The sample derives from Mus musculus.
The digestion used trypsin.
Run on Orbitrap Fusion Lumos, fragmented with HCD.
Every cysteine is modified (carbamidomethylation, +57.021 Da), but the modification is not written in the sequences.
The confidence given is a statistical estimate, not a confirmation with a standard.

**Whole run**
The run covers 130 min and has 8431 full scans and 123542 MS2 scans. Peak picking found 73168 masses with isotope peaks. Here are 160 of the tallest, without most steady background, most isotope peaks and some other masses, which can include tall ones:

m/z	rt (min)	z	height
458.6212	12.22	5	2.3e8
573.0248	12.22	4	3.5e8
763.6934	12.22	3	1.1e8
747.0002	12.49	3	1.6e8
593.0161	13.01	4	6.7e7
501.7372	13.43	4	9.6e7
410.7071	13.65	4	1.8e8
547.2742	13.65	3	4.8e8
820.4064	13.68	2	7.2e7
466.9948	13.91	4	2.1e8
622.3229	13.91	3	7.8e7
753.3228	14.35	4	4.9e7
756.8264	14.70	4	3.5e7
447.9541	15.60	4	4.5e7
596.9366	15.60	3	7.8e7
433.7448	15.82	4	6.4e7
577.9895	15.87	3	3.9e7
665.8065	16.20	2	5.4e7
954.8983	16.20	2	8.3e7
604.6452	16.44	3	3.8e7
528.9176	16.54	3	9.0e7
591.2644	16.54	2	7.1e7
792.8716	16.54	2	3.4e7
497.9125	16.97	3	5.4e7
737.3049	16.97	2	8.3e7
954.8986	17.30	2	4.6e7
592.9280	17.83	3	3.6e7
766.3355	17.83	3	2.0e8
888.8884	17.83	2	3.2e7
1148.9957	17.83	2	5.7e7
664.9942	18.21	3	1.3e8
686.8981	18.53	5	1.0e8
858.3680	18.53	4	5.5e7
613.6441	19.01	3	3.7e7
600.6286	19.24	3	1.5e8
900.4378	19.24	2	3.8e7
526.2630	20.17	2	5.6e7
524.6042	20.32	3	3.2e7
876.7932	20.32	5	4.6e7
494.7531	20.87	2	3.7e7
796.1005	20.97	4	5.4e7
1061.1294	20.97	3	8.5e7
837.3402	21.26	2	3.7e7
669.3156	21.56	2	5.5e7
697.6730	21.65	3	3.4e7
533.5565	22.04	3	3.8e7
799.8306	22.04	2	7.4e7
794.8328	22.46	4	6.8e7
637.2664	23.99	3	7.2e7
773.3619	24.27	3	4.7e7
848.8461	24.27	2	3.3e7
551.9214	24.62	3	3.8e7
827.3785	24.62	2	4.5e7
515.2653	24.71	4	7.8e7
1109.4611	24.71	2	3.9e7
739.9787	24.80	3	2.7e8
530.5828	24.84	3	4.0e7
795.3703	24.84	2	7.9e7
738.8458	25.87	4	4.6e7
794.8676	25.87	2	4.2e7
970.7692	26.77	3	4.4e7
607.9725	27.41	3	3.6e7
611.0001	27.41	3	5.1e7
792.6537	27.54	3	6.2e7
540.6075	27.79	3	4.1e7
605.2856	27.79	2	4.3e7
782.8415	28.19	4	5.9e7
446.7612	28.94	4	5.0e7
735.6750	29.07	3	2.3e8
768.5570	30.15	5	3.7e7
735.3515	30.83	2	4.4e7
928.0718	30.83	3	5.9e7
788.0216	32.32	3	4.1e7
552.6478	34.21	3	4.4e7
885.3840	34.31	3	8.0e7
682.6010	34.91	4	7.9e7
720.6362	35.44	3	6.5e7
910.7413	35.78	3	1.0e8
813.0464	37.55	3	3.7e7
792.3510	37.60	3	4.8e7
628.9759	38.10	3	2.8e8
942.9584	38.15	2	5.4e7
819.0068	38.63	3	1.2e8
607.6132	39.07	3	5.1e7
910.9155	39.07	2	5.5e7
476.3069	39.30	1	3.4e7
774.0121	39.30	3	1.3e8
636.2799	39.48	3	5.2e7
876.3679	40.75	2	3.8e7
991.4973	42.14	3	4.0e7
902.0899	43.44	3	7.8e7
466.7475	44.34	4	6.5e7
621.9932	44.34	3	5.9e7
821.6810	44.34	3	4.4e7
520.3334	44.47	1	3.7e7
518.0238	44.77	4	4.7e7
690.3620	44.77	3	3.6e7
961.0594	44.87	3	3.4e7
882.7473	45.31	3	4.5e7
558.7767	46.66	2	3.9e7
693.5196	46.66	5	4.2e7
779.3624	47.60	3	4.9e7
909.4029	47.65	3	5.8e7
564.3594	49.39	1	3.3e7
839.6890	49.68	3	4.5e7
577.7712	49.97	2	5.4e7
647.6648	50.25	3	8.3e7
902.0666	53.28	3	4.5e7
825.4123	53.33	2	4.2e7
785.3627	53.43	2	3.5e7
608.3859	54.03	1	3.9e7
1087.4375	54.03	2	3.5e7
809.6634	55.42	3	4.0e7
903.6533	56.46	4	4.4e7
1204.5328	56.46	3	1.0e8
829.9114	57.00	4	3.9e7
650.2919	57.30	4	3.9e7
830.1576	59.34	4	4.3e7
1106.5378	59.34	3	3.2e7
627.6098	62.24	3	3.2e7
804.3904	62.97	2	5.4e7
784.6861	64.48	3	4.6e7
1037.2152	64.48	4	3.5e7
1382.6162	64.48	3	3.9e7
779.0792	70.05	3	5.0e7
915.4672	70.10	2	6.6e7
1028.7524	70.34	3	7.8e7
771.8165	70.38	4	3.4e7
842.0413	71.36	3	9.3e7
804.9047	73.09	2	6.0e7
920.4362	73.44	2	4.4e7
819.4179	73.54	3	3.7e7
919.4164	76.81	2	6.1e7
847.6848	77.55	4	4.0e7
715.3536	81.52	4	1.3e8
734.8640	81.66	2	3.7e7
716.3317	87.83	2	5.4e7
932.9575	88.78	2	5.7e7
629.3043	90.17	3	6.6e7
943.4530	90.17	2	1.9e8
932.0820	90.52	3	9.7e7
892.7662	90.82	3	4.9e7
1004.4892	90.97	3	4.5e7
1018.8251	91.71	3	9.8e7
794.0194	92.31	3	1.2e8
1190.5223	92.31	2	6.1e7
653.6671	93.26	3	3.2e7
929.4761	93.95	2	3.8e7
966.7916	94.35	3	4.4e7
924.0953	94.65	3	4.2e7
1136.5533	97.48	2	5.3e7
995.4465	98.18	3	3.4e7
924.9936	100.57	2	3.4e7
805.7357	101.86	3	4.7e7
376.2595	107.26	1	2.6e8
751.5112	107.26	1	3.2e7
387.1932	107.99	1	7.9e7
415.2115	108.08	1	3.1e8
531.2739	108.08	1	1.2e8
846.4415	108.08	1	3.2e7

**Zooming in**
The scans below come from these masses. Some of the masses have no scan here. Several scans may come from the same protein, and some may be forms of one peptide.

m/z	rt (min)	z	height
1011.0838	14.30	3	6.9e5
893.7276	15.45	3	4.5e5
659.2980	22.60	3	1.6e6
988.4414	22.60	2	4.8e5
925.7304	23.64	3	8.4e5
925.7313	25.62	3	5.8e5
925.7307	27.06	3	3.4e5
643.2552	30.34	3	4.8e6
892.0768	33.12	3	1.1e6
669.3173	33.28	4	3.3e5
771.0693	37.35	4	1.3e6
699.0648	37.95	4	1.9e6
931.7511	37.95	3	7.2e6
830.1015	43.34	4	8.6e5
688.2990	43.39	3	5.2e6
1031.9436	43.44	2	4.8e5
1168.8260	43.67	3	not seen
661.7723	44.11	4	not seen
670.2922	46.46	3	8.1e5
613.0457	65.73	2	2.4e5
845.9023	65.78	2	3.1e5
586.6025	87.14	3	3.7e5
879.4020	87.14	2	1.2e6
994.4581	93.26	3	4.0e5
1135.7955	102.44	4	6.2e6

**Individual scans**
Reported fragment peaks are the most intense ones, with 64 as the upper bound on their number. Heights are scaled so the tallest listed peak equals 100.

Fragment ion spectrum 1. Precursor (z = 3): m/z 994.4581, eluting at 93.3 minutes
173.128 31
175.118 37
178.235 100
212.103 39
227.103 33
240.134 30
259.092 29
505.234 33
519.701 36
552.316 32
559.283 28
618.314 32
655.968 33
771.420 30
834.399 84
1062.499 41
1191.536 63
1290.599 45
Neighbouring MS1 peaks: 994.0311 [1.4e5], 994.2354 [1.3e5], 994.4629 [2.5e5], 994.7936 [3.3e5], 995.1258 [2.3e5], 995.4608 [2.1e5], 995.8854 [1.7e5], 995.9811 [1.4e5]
Fragment annotation: 175.118 y1; 505.234 y4; 618.314 y5; 834.399 y7; 1062.499 y9; 1191.536 y10; 1290.599 y11; 212.103 b2-H3PO4; 552.316 b5-H3PO4
Assignment: QT(+79.97)LINIPALNDSDSEVEDISEIESNR
Confidence: uncertain
Alternative assignments: QTLINIPALNDS(+79.97)DSEVEDISEIESNR [outside chance]; QTLINIPALNDSDS(+79.97)EVEDISEIESNR [outside chance]
Source protein: Tight junction protein 2 (Tjp2, Q9Z0U1)

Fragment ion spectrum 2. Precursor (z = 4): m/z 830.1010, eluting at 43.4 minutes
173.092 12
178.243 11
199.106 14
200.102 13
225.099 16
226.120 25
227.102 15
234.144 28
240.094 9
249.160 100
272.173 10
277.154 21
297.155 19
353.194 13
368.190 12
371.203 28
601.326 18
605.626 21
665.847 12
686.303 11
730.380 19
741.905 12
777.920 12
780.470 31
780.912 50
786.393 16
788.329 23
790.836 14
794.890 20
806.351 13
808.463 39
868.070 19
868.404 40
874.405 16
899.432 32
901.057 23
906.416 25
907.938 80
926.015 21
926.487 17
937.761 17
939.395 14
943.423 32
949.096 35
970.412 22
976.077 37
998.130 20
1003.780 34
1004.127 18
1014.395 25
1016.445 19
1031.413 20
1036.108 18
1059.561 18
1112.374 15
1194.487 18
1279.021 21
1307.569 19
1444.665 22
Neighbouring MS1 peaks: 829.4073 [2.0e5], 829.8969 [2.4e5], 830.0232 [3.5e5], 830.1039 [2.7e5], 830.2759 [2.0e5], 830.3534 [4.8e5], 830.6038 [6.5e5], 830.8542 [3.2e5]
Fragment annotation: 234.144 y2; 371.203 y3; 601.326 y10++; 665.847 y11++; 794.890 y13++; 907.938 y15++; 605.626 y15+++; 277.154 b2; 353.194 y3-H2O; 899.432 y15-NH3++; 249.160 a2
Assignment: LYQDTRGS(+79.97)YGS(+79.97)DPEEEEYRQQLAAHSK
Confidence: outside chance
Alternative assignments: LYQDT(+79.97)RGS(+79.97)YGSDPEEEEYRQQLAAHSK [outside chance]; LYQDTRGS(+79.97)Y(+79.97)GSDPEEEEYRQQLAAHSK [outside chance]; LYQDT(+79.97)RGSYGS(+79.97)DPEEEEYRQQLAAHSK [outside chance]
Source protein: Tight junction protein 2 (Tjp2, Q9Z0U1), if the peptide is right

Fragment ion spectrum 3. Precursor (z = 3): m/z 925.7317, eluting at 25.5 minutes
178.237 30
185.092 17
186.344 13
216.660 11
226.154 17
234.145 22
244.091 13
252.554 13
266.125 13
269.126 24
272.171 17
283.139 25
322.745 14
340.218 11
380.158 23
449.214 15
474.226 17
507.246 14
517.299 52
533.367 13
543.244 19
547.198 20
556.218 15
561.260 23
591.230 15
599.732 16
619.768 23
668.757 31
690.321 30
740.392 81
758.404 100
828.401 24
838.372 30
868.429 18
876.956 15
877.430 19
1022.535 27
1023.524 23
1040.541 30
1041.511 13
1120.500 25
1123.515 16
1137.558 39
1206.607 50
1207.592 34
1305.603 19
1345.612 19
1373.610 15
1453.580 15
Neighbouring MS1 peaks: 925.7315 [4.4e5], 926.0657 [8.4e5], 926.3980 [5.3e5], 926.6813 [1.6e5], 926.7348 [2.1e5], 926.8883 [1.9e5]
Fragment annotation: 234.145 y2; 517.299 y5; 838.372 y8; 1120.500 y11; 266.125 b3; 474.226 b5; 561.260 b6; 556.218 b12++; 599.732 b13++; 740.392 y8-H3PO4; 1022.535 y11-H3PO4; 1206.607 y13-H3PO4; 543.244 b6-H2O; 1373.610 b16-H3PO4; 1453.580 b16-H2O; 283.139 int PGQ
Assignment: GAHAHSGPTS(+79.97)AGSSSVPSPGQPGS(+79.97)PSVSK
Confidence: outside chance
Alternative assignments: GAHAHSGPT(+79.97)SAGSSSVPSPGQPGS(+79.97)PSVSK [outside chance]; GAHAHSGPTSAGS(+79.97)SSVPSPGQPGS(+79.97)PSVSK [outside chance]; GAHAHS(+79.97)GPTSAGSSSVPSPGQPGS(+79.97)PSVSK [outside chance]
Source protein: Protein piccolo (Pclo, Q9QYX7), if the peptide is right

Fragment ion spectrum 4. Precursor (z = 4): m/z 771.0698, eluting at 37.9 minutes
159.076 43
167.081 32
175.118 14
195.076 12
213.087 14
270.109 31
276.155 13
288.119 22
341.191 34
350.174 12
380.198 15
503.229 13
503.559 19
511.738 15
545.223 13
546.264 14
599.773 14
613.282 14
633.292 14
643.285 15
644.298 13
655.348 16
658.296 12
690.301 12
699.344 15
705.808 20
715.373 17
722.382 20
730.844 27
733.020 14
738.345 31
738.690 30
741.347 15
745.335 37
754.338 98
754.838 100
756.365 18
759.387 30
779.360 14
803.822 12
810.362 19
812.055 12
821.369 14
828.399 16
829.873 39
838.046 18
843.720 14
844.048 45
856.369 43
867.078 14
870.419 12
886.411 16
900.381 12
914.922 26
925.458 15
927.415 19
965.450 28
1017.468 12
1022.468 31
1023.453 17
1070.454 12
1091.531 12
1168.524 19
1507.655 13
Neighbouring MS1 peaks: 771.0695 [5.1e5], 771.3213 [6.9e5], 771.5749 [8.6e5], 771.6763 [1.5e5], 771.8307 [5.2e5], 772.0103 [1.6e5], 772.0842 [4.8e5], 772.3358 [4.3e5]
Fragment annotation: 341.191 y3; 699.344 y6; 350.174 y6++; 159.076 b2; 288.119 b3; 599.773 y11-H3PO4++; 705.808 y13-H3PO4++; 1507.655 y14-H3PO4; 754.338 y14-H3PO4++; 270.109 b3-H2O; 900.381 b9-H3PO4; 738.345 b14-H3PO4++; 546.264 int PPHDV; 754.838 y14-H3PO4++ isotope
Assignment: TGEPS(+79.97)PPHDVLHEPPDTVS(+79.97)DDDKDHGK
Confidence: uncertain
Alternative assignments: TGEPS(+79.97)PPHDVLHEPPDT(+79.97)VSDDDKDHGK [uncertain]
Source protein: RalA-binding protein 1 (Ralbp1, Q62172)

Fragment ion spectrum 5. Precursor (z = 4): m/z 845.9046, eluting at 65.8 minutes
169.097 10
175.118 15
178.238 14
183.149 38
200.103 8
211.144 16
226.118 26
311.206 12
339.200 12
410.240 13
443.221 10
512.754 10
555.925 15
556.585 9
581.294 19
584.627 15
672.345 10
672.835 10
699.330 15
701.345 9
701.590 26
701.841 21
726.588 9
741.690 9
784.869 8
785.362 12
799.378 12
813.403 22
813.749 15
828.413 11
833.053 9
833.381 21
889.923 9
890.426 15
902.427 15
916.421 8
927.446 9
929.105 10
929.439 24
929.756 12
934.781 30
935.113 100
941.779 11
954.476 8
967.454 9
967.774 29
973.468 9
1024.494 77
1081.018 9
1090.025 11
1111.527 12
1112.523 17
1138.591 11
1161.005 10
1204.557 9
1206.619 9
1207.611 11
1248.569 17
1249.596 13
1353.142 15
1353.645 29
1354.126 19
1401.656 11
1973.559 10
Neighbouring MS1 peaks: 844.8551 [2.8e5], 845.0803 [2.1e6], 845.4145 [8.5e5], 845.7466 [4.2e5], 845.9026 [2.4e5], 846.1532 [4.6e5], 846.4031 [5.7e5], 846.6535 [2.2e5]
Fragment annotation: 175.118 y1; 443.221 y3; 699.330 y5; 927.446 y7; 1024.494 y8; 512.754 y8++; 967.454 y25+++; 1206.619 y10-H3PO4; 672.345 y11-H3PO4++; 1111.527 y19-H3PO4++; 1204.557 y21-H3PO4++; 1353.142 y24-H3PO4++; 1401.656 y25-H3PO4++; 200.103 int AAG; 226.118 int AGP; 339.200 int AGPL; 581.294 int PPISAD; 1353.645 y24-H3PO4++ isotope
Assignment: AAAGPLPPISADTRDQFGSSHS(+79.97)LPEVQQHMR
Confidence: favoured
Alternative assignments: AAAGPLPPISADTRDQFGSS(+79.97)HSLPEVQQHMR [outside chance]; AAAGPLPPISADTRDQFGS(+79.97)SHSLPEVQQHMR [outside chance]
Source protein: Protein piccolo (Pclo, Q9QYX7)

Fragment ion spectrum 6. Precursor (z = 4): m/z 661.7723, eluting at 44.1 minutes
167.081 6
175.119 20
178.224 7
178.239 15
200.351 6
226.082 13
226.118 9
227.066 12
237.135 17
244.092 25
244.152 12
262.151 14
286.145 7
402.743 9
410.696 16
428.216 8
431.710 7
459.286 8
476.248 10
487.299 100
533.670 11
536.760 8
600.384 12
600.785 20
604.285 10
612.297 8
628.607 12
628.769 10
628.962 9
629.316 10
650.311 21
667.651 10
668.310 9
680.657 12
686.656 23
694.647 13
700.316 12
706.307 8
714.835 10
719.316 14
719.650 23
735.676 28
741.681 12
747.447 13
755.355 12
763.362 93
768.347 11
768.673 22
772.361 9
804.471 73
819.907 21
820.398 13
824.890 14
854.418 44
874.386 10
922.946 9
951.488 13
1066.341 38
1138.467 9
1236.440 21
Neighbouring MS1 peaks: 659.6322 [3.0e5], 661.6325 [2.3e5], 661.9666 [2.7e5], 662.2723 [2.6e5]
Fragment annotation: 175.119 y1; 262.151 y2; 226.118 y5+++; 536.760 y8++; 600.785 y9++; 650.311 y10++; 714.835 y11++; 763.362 y12++; 819.907 y13++; 244.092 b2; 854.418 y14-H3PO4++; 922.946 y15-H3PO4++; 226.082 b2-H2O; 227.066 b2-NH3
Assignment: DQFGS(+79.97)SHS(+79.97)LPEVQQHMREESR
Confidence: uncertain
Alternative assignments: DQFGSS(+79.97)HS(+79.97)LPEVQQHMREESR [uncertain]
Source protein: Protein piccolo (Pclo, Q9QYX7)

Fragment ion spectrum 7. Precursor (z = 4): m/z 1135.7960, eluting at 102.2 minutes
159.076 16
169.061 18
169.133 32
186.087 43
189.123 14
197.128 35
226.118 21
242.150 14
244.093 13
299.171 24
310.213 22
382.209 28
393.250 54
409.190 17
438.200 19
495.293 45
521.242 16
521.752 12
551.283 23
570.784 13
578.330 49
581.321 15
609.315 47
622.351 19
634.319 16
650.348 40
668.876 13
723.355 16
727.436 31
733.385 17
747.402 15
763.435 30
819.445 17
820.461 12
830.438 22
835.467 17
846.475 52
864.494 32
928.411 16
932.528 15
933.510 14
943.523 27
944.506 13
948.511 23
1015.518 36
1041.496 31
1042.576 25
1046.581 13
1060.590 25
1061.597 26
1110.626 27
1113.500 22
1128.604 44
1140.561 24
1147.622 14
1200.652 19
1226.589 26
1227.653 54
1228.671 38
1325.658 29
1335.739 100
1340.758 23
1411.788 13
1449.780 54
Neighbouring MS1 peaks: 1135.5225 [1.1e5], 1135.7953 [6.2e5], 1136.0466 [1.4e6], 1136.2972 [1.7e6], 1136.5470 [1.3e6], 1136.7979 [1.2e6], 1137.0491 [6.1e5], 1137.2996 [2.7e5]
Fragment annotation: 189.123 y2; 727.436 y7; 864.494 y8; 1110.626 y10; 1335.739 y12; 1449.780 y13; 186.087 b2; 382.209 b4; 495.293 b5; 1113.500 b10; 1226.589 b11; 1325.658 b12; 846.475 y8-H2O; 169.061 b2-NH3; 578.330 b6-H3PO4; 1015.518 b10-H3PO4; 1128.604 b11-H3PO4; 1340.758 b13-H3PO4; 1411.788 b14-H3PO4; 159.076 int SA; 169.133 int PV-CO; 197.128 int PV; 226.118 int QP; 242.150 int QL; 244.093 int DQ; 299.171 int IAN; 310.213 int PVL; 438.200 int PPDQ; 551.283 int PPDQL; 609.315 int PQFVH; 650.348 int PPDQLV
Assignment: GQPVLT(+79.97)PPDQLVIANIDQSDFEGFS(+79.97)YVNPQFVHPILQSAV
Confidence: uncertain
Alternative assignments: GQPVLT(+79.97)PPDQLVIANIDQS(+79.97)DFEGFSYVNPQFVHPILQSAV [outside chance]; GQPVLT(+79.97)PPDQLVIANIDQSDFEGFSY(+79.97)VNPQFVHPILQSAV [outside chance]
Source protein: Protein kinase C alpha type (Prkca, P20444)

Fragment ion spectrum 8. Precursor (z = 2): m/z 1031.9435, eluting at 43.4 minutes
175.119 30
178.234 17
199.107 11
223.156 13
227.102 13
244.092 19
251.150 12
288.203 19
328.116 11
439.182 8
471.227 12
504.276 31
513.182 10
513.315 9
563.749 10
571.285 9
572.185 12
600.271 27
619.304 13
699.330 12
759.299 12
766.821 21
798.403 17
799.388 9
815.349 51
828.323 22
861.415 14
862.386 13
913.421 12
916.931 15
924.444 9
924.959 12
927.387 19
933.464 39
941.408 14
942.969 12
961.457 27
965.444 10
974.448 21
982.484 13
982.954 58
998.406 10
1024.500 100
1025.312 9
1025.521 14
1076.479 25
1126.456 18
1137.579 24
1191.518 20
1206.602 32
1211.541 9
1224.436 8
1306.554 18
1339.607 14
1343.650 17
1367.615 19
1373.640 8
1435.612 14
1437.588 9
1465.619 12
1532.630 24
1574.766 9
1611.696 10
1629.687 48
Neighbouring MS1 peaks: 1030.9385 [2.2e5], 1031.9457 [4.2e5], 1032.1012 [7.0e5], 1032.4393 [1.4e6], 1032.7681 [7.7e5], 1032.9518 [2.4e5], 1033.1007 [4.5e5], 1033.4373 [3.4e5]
Fragment annotation: 175.119 y1; 571.285 y4; 699.330 y5; 798.403 y6; 1024.500 y8; 1137.579 y9; 244.092 b2; 759.299 b7; 1206.602 y10-H3PO4; 1343.650 y11-H3PO4; 1574.766 y14-H3PO4; 861.415 y15-H3PO4++; 828.323 b8-H3PO4; 941.408 b9-H3PO4; 982.954 precursor-H3PO4++
Assignment: DQFGSSHS(+79.97)LPEVQQHMR
Confidence: secure
Source protein: Protein piccolo (Pclo, Q9QYX7)

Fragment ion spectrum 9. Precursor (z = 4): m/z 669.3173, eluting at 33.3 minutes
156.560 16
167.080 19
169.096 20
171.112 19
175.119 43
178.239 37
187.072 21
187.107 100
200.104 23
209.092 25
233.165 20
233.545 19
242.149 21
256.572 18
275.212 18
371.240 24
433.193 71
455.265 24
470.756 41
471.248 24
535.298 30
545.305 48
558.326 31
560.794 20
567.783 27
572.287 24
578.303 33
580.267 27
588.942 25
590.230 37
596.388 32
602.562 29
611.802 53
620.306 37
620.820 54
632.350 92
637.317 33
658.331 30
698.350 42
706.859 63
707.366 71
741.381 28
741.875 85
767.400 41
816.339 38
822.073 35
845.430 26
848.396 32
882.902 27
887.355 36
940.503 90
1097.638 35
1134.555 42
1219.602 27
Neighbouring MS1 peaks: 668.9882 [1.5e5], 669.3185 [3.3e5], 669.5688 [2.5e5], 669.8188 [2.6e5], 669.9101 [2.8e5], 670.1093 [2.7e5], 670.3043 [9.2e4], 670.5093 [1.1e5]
Fragment annotation: 175.119 y1; 371.240 y3; 596.388 y5; 940.503 y8; 470.756 y8++; 578.303 y10++; 187.072 b2
Assignment: EGASLLSHS(+79.97)PGTSSQSQPCSPKPVR
Confidence: outside chance
Alternative assignments: EGAS(+79.97)LLSHSPGTSSQSQPCSPKPVR [outside chance]; EGASLLS(+79.97)HSPGTSSQSQPCSPKPVR [outside chance]; EGASLLSHSPGTS(+79.97)SQSQPCSPKPVR [outside chance]
Source protein: mRNA (2'-O-methyladenosine-N(6)-)-methyltransferase (Pcif1, P59114), if the peptide is right

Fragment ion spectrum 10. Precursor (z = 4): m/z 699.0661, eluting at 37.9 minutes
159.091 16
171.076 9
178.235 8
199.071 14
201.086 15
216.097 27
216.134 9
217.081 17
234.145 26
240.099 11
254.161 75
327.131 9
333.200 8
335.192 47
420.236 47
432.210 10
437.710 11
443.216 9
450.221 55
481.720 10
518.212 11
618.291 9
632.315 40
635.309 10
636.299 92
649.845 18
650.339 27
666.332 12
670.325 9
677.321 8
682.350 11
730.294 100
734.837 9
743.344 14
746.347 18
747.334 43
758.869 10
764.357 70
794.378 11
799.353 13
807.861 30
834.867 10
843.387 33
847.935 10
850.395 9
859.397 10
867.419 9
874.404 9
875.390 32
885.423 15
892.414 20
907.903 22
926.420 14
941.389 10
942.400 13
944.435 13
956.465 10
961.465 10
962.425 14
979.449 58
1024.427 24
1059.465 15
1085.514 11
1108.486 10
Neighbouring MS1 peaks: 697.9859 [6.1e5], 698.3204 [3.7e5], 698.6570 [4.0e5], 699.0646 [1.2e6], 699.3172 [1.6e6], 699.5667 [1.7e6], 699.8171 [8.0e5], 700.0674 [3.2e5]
Fragment annotation: 234.145 y2; 335.192 y3; 450.221 y4; 636.299 y5; 764.357 y6; 892.414 y7; 979.449 y8; 1108.486 y9; 618.291 y16+++; 254.161 b2; 518.212 b4; 730.294 b6; 941.389 b8; 635.309 b11++; 743.344 b13++; 807.861 b14++; 843.387 b15++; 907.903 b16++; 216.134 y2-H2O; 432.210 y4-H2O; 746.347 y6-H2O; 747.334 y6-NH3; 874.404 y7-H2O; 875.390 y7-NH3; 437.710 y7-H2O++; 962.425 y8-NH3; 481.720 y8-NH3++; 333.200 b3-H2O; 420.236 b4-H3PO4; 632.315 b6-H3PO4; 1024.427 b9-H2O; 758.869 b14-H3PO4++; 799.353 b14-NH3++; 834.867 b15-NH3++; 199.071 int SE-H2O; 201.086 int EA; 216.097 int NT; 217.081 int SE; 327.131 int DPN
Assignment: RPPS(+79.97)PDPNTKVSEEAESQQWDTSK
Confidence: secure
Source protein: Spectrin beta chain, non-erythrocytic 1 (Sptbn1, Q62261)

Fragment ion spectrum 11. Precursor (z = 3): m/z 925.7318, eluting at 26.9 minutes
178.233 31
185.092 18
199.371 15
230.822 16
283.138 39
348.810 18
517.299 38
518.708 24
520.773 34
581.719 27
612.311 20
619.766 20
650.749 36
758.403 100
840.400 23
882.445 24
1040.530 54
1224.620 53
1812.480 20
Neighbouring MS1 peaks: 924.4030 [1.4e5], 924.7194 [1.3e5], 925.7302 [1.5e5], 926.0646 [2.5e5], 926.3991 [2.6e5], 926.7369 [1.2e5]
Fragment annotation: none made
Assignment: unknown

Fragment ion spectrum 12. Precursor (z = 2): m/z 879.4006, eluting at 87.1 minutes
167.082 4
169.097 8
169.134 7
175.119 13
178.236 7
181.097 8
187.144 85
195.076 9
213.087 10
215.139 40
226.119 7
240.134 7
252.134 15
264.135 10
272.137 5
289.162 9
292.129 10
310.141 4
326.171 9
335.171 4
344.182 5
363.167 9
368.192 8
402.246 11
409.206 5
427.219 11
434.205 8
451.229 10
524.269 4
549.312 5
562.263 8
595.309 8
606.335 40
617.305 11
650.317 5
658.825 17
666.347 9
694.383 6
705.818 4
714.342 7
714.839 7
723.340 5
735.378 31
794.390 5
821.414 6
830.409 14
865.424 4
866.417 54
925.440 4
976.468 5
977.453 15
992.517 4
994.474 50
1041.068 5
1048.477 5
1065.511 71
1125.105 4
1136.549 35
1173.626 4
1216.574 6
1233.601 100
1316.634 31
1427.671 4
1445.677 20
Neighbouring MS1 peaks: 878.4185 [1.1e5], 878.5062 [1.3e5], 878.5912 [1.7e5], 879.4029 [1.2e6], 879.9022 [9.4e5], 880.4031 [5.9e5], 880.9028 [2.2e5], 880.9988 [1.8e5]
Fragment annotation: 175.119 y1; 289.162 y2; 402.246 y3; 549.312 y4; 606.335 y5; 735.378 y6; 866.417 y7; 994.474 y8; 1065.511 y9; 1136.549 y10; 1233.601 y11; 617.305 y11++; 215.139 b2; 344.182 b3; 272.137 y2-NH3; 976.468 y8-H2O; 977.453 y8-NH3; 1048.477 y9-NH3; 1216.574 y11-NH3; 1316.634 y12-H3PO4; 658.825 y12-H3PO4++; 1445.677 y13-H3PO4; 723.340 y13-H3PO4++; 326.171 b3-H2O; 427.219 b4-H3PO4; 524.269 b5-H3PO4; 595.309 b6-H3PO4; 666.347 b7-H3PO4; 925.440 b9-H3PO4; 187.144 a2; 830.409 precursor-H3PO4++; 169.097 int PA; 240.134 int PAA; 368.192 int PAAQ
Assignment: TLET(+79.97)PAAQMEGFLNR
Confidence: secure
Source protein: Spectrin beta chain, non-erythrocytic 1 (Sptbn1, Q62261)

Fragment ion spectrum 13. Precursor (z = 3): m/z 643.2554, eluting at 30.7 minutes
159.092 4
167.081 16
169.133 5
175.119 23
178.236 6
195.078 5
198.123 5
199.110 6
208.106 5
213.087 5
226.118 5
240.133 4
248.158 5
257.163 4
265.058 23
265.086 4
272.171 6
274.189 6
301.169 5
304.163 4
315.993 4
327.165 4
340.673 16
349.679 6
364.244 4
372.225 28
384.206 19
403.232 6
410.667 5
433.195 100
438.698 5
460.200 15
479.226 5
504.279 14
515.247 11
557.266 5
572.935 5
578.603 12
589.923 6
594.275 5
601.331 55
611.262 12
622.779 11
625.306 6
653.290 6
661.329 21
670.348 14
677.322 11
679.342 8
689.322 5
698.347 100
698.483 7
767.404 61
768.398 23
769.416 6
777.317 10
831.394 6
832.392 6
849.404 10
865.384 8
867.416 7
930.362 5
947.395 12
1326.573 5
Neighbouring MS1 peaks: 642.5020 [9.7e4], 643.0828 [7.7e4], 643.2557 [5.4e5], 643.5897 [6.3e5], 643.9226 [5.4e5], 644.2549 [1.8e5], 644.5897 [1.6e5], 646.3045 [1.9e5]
Fragment annotation: 175.119 y1; 403.232 y3; 504.279 y4; 601.331 y5; 301.169 y5++; 865.384 y7; 433.195 y7++; 670.348 y6-H3PO4; 767.404 y7-H3PO4; 384.206 y7-H3PO4++; 515.247 b5-H3PO4
Assignment: TS(+79.97)SKESS(+79.97)PVPS(+79.97)PTLDR
Confidence: outside chance
Alternative assignments: TSS(+79.97)KESS(+79.97)PVPS(+79.97)PTLDR [outside chance]; T(+79.97)SSKESS(+79.97)PVPS(+79.97)PTLDR [outside chance]; TSSKES(+79.97)S(+79.97)PVPS(+79.97)PTLDR [outside chance]
Source protein: Spectrin beta chain, non-erythrocytic 1 (Sptbn1, Q62261), if the peptide is right

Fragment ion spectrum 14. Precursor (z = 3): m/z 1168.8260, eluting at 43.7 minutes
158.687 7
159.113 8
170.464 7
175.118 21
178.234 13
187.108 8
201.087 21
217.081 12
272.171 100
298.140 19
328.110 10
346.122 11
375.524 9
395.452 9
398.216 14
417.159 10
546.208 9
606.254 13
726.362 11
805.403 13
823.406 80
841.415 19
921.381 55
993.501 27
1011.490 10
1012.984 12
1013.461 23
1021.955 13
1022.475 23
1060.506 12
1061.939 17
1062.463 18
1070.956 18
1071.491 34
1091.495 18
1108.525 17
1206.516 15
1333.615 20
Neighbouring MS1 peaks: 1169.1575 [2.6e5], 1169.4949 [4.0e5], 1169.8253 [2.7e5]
Fragment annotation: 175.118 y1; 272.171 y2; 921.381 y8; 1091.495 y10; 1333.615 y12; 187.108 b2; 398.216 y4-H3PO4; 726.362 y7-H3PO4; 823.406 y8-H3PO4; 993.501 y10-H3PO4; 298.140 b3-H2O; 159.113 a2; 201.087 int EA; 217.081 int SE; 346.122 int SEE; 417.159 int SEEA
Assignment: VSEEAESQQWDTSKGDQVS(+79.97)QNGLPAEQGS(+79.97)PR
Confidence: uncertain
Alternative assignments: VSEEAES(+79.97)QQWDTSKGDQVSQNGLPAEQGS(+79.97)PR [outside chance]; VSEEAESQQWDTS(+79.97)KGDQVSQNGLPAEQGS(+79.97)PR [outside chance]; VSEEAESQQWDT(+79.97)SKGDQVSQNGLPAEQGS(+79.97)PR [outside chance]
Source protein: Spectrin beta chain, non-erythrocytic 1 (Sptbn1, Q62261)

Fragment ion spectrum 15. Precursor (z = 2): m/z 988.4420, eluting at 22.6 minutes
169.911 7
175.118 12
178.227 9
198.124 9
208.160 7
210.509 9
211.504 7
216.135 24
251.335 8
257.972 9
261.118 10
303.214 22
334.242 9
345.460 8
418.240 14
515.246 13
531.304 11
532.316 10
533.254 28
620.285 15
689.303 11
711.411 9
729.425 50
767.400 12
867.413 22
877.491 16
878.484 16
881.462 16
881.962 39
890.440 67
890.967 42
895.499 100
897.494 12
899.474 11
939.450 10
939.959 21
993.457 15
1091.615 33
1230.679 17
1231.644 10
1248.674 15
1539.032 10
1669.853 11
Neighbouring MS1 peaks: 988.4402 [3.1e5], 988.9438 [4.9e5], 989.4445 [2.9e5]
Fragment annotation: 303.214 y2; 418.240 y3; 729.425 y6; 993.457 y8; 533.254 b5; 620.285 b6; 711.411 y6-H2O; 895.499 y8-H3PO4; 1091.615 y10-H3PO4; 515.246 b5-H2O; 689.303 b7-H3PO4; 939.450 precursor-H3PO4++; 939.959 precursor-H3PO4++ isotope
Assignment: TSSKESS(+79.97)PVPS(+79.97)PTLDRK
Confidence: probable
Alternative assignments: TSSKES(+79.97)SPVPS(+79.97)PTLDRK [outside chance]
Source protein: Spectrin beta chain, non-erythrocytic 1 (Sptbn1, Q62261)

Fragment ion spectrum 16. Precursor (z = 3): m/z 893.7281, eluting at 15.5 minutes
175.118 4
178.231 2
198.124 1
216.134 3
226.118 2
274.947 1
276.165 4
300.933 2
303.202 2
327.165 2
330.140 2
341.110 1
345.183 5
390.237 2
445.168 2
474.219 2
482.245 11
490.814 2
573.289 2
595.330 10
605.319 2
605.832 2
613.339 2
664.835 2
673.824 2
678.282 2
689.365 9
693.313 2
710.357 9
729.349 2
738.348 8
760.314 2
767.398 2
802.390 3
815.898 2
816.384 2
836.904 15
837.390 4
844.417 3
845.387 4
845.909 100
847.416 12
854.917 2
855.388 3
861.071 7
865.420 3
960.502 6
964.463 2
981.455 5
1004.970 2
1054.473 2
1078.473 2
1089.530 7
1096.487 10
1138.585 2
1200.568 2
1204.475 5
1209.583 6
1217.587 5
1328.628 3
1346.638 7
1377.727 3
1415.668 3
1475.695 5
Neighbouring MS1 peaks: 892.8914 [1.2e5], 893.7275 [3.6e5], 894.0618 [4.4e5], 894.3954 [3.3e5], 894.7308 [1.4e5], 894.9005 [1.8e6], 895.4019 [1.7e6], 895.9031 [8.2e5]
Fragment annotation: 303.202 y3; 390.237 y4; 1475.695 y14; 738.348 y14++; 330.140 b4; 445.168 b5; 845.387 b9; 1204.475 b12; 573.289 y6-H2O; 767.398 y8-H2O; 1138.585 y11-H3PO4; 605.319 y12-H3PO4++; 1377.727 y14-H3PO4; 689.365 y14-H3PO4++; 729.349 y14-H2O++; 1004.970 y20-H3PO4++; 678.282 b14-NH3++; 1096.487 b22-H3PO4++; 861.071 precursor-H3PO4+++
Assignment: SGGQDKGSQEDDPAAS(+79.97)QRPPSNSGVK
Confidence: favoured
Alternative assignments: SGGQDKGSQEDDPAASQRPPS(+79.97)NSGVK [outside chance]
Source protein: Transcription factor 20 (Tcf20, Q9EPQ8)

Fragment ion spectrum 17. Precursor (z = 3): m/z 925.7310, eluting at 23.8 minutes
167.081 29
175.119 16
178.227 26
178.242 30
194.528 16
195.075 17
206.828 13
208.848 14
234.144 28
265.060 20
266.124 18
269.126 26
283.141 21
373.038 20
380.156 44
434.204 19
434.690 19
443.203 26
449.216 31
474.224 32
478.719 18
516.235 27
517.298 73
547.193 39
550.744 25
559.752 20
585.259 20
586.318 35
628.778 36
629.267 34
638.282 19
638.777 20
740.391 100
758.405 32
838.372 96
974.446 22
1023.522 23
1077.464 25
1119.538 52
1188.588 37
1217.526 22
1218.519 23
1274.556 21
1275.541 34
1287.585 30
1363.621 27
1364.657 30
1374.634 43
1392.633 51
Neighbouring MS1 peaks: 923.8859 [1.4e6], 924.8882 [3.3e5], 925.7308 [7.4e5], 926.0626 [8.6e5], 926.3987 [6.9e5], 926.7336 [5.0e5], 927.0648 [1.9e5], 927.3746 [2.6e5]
Fragment annotation: 234.144 y2; 517.298 y5; 838.372 y8; 266.124 b3; 474.224 b5; 974.446 b11; 516.235 b12++; 559.752 b13++; 586.318 y6-H3PO4; 740.391 y8-H3PO4; 443.203 b10-H2O++; 478.719 b11-H2O++; 550.744 b13-H2O++; 1274.556 b15-H2O; 283.141 int PGQ; 547.193 int PS(+79.97)PGQ
Assignment: GAHAHSGPTSAGSSSVPS(+79.97)PGQPGS(+79.97)PSVSK
Confidence: favoured
Alternative assignments: GAHAHSGPTSAGSSS(+79.97)VPSPGQPGS(+79.97)PSVSK [outside chance]
Source protein: Protein piccolo (Pclo, Q9QYX7)

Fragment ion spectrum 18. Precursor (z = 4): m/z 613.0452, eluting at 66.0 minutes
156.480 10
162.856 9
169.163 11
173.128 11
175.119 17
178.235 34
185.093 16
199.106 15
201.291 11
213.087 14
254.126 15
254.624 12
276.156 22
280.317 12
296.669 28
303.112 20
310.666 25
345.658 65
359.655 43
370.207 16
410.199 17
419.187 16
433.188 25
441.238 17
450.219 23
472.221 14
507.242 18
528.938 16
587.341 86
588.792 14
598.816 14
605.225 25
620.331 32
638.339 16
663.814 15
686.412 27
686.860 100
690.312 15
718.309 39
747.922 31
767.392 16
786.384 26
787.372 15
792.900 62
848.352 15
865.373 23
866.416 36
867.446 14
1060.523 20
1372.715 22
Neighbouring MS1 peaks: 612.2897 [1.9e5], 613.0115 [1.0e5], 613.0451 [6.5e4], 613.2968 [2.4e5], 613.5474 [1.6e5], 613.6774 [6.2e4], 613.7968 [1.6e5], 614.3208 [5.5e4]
Fragment annotation: 276.156 y2; 587.341 y5; 686.412 y6; 1060.523 y9; 638.339 y11++; 1372.715 y12; 686.860 y12++; 792.900 y14++; 528.938 y14+++; 605.225 b5; 303.112 b5++; 718.309 b6; 359.655 b6++; 865.373 b7; 433.188 b7++; 450.219 b4-H3PO4; 507.242 b5-H3PO4; 254.126 b5-H3PO4++; 620.331 b6-H3PO4; 310.666 b6-H3PO4++; 767.392 b7-H3PO4; 848.352 b7-NH3; 690.312 a6; 185.093 int PS; 199.106 int PT; 213.087 int PD; 441.238 int PTIE
Assignment: SRS(+79.97)HGIFPDPSKDMQVPTIEK
Confidence: favoured
Alternative assignments: S(+79.97)RSHGIFPDPSKDMQVPTIEK [outside chance]
Source protein: Protein piccolo (Pclo, Q9QYX7)

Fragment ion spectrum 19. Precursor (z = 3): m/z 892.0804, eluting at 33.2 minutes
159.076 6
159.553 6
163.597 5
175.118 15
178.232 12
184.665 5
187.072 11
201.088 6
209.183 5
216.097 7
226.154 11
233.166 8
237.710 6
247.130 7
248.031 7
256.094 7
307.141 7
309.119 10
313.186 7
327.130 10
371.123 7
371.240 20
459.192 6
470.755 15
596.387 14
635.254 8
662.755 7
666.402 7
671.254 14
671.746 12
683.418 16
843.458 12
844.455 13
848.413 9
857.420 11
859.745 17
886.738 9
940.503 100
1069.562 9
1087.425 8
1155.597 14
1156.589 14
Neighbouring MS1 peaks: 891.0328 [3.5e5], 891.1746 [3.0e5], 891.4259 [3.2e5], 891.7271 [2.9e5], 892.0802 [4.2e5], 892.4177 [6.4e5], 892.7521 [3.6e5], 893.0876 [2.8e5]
Fragment annotation: 175.118 y1; 371.240 y3; 596.387 y5; 683.418 y6; 843.458 y7; 940.503 y8; 470.755 y8++; 1155.597 y10; 187.072 b2; 666.402 y6-NH3; 848.413 y16-NH3++; 327.130 b4-H2O; 159.076 a2; 216.097 int SQ; 226.154 int PK; 313.186 int SPK
Assignment: EGASLLSHS(+79.97)PGTSSQSQPCSPKPVR
Confidence: uncertain
Alternative assignments: EGAS(+79.97)LLSHSPGTSSQSQPCSPKPVR [outside chance]; EGASLLS(+79.97)HSPGTSSQSQPCSPKPVR [outside chance]; EGASLLSHSPGTS(+79.97)SQSQPCSPKPVR [outside chance]
Source protein: mRNA (2'-O-methyladenosine-N(6)-)-methyltransferase (Pcif1, P59114), if the peptide is right

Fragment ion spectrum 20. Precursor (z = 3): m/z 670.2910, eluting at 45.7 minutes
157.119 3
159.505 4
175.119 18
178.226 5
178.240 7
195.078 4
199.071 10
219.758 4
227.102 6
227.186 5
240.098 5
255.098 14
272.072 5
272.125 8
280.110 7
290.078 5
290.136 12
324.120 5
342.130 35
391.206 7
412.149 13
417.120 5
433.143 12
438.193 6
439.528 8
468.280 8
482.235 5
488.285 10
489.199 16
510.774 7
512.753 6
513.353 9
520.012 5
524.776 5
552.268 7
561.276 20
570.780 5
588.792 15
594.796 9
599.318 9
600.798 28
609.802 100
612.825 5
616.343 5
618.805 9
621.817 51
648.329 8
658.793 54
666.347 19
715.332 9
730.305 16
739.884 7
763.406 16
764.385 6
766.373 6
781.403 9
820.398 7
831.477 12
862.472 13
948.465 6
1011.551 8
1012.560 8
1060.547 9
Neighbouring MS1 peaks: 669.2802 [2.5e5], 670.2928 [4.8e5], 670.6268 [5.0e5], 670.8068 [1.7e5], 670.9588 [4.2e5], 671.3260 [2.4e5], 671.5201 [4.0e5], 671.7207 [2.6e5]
Fragment annotation: 175.119 y1; 468.280 y3; 781.403 y6; 391.206 y6++; 658.793 y11++; 715.332 y12++; 433.143 b3; 666.347 y5-H2O; 763.406 y6-H2O; 764.385 y6-NH3; 512.753 y9-H3PO4++; 561.276 y10-H3PO4++; 609.802 y11-H3PO4++; 739.884 y13-H3PO4++; 255.098 b2-H2O; 272.072 int EC-H2O; 272.125 int PSS; 290.078 int EC
Assignment: (+42.01)-TECFLPPSSS(+79.97)PSEHRR
Confidence: uncertain
Alternative assignments: (+42.01)-TECFLPPS(+79.97)SSPSEHRR [outside chance]; (+42.01)-TECFLPPSS(+79.97)SPSEHRR [outside chance]
Source protein: RalA-binding protein 1 (Ralbp1, Q62172)

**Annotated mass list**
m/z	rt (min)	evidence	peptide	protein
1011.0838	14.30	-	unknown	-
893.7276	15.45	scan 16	SGGQDKGSQEDDPAAS(+79.97)QRPPSNSGVK (site uncertain)	Tcf20
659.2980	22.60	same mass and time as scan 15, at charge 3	TSSKESS(+79.97)PVPS(+79.97)PTLDRK (site uncertain)	Sptbn1
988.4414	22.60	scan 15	TSSKESS(+79.97)PVPS(+79.97)PTLDRK (site uncertain)	Sptbn1
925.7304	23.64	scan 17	GAHAHSGPTSAGSSSVPS(+79.97)PGQPGS(+79.97)PSVSK (site uncertain)	Pclo
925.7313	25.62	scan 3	GAHAHSGPTS(+79.97)AGSSSVPSPGQPGS(+79.97)PSVSK (only a guess)	Pclo, if the peptide is right
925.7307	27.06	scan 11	unknown	-
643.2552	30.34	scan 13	TS(+79.97)SKESS(+79.97)PVPS(+79.97)PTLDR (only a guess)	Sptbn1, if the peptide is right
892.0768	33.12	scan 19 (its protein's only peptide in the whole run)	EGASLLSHS(+79.97)PGTSSQSQPCSPKPVR (only a guess)	Pcif1, if the peptide is right (rests on one peptide)
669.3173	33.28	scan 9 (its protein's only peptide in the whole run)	EGASLLSHS(+79.97)PGTSSQSQPCSPKPVR (only a guess)	Pcif1, if the peptide is right (rests on one peptide)
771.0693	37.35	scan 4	TGEPS(+79.97)PPHDVLHEPPDTVS(+79.97)DDDKDHGK (site uncertain)	Ralbp1
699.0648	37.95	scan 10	RPPS(+79.97)PDPNTKVSEEAESQQWDTSK	Sptbn1
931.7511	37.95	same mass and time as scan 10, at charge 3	RPPS(+79.97)PDPNTKVSEEAESQQWDTSK	Sptbn1
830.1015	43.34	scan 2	LYQDTRGS(+79.97)YGS(+79.97)DPEEEEYRQQLAAHSK (only a guess)	Tjp2, if the peptide is right
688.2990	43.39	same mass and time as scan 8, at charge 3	DQFGSSHS(+79.97)LPEVQQHMR	Pclo
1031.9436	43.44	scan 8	DQFGSSHS(+79.97)LPEVQQHMR	Pclo
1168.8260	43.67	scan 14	VSEEAESQQWDTSKGDQVS(+79.97)QNGLPAEQGS(+79.97)PR (site uncertain)	Sptbn1
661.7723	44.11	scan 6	DQFGS(+79.97)SHS(+79.97)LPEVQQHMREESR (site uncertain)	Pclo
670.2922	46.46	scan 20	(+42.01)-TECFLPPSSS(+79.97)PSEHRR (site uncertain)	Ralbp1
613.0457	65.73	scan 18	SRS(+79.97)HGIFPDPSKDMQVPTIEK (site uncertain)	Pclo
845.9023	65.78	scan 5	AAAGPLPPISADTRDQFGSSHS(+79.97)LPEVQQHMR (site uncertain)	Pclo
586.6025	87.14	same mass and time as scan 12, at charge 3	TLET(+79.97)PAAQMEGFLNR	Sptbn1
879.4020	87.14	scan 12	TLET(+79.97)PAAQMEGFLNR	Sptbn1
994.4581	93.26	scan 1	QT(+79.97)LINIPALNDSDSEVEDISEIESNR (site uncertain)	Tjp2
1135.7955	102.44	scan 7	GQPVLT(+79.97)PPDQLVIANIDQSDFEGFS(+79.97)YVNPQFVHPILQSAV (site uncertain)	Prkca

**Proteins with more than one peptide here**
- Scans 4 and 20: 2 peptides of RalA-binding protein 1 (Ralbp1, Q62172). These scans cover residues 2-17 and 44-70 of its 648 residues.
- Scans 5, 6, 8, 17 and 18: 5 peptides of Protein piccolo (Pclo, Q9QYX7). These scans cover residues 4304-4338, 4575-4603 and 4782-4802 of its 5068 residues. Scan 3 may belong here too.
- Scans 10, 12, 14 and 15: 4 peptides of Spectrin beta chain, non-erythrocytic 1 (Sptbn1, Q62261). These scans cover residues 2099-2139, 2158-2174 and 2191-2205 of its 2363 residues. Scan 13 may belong here too.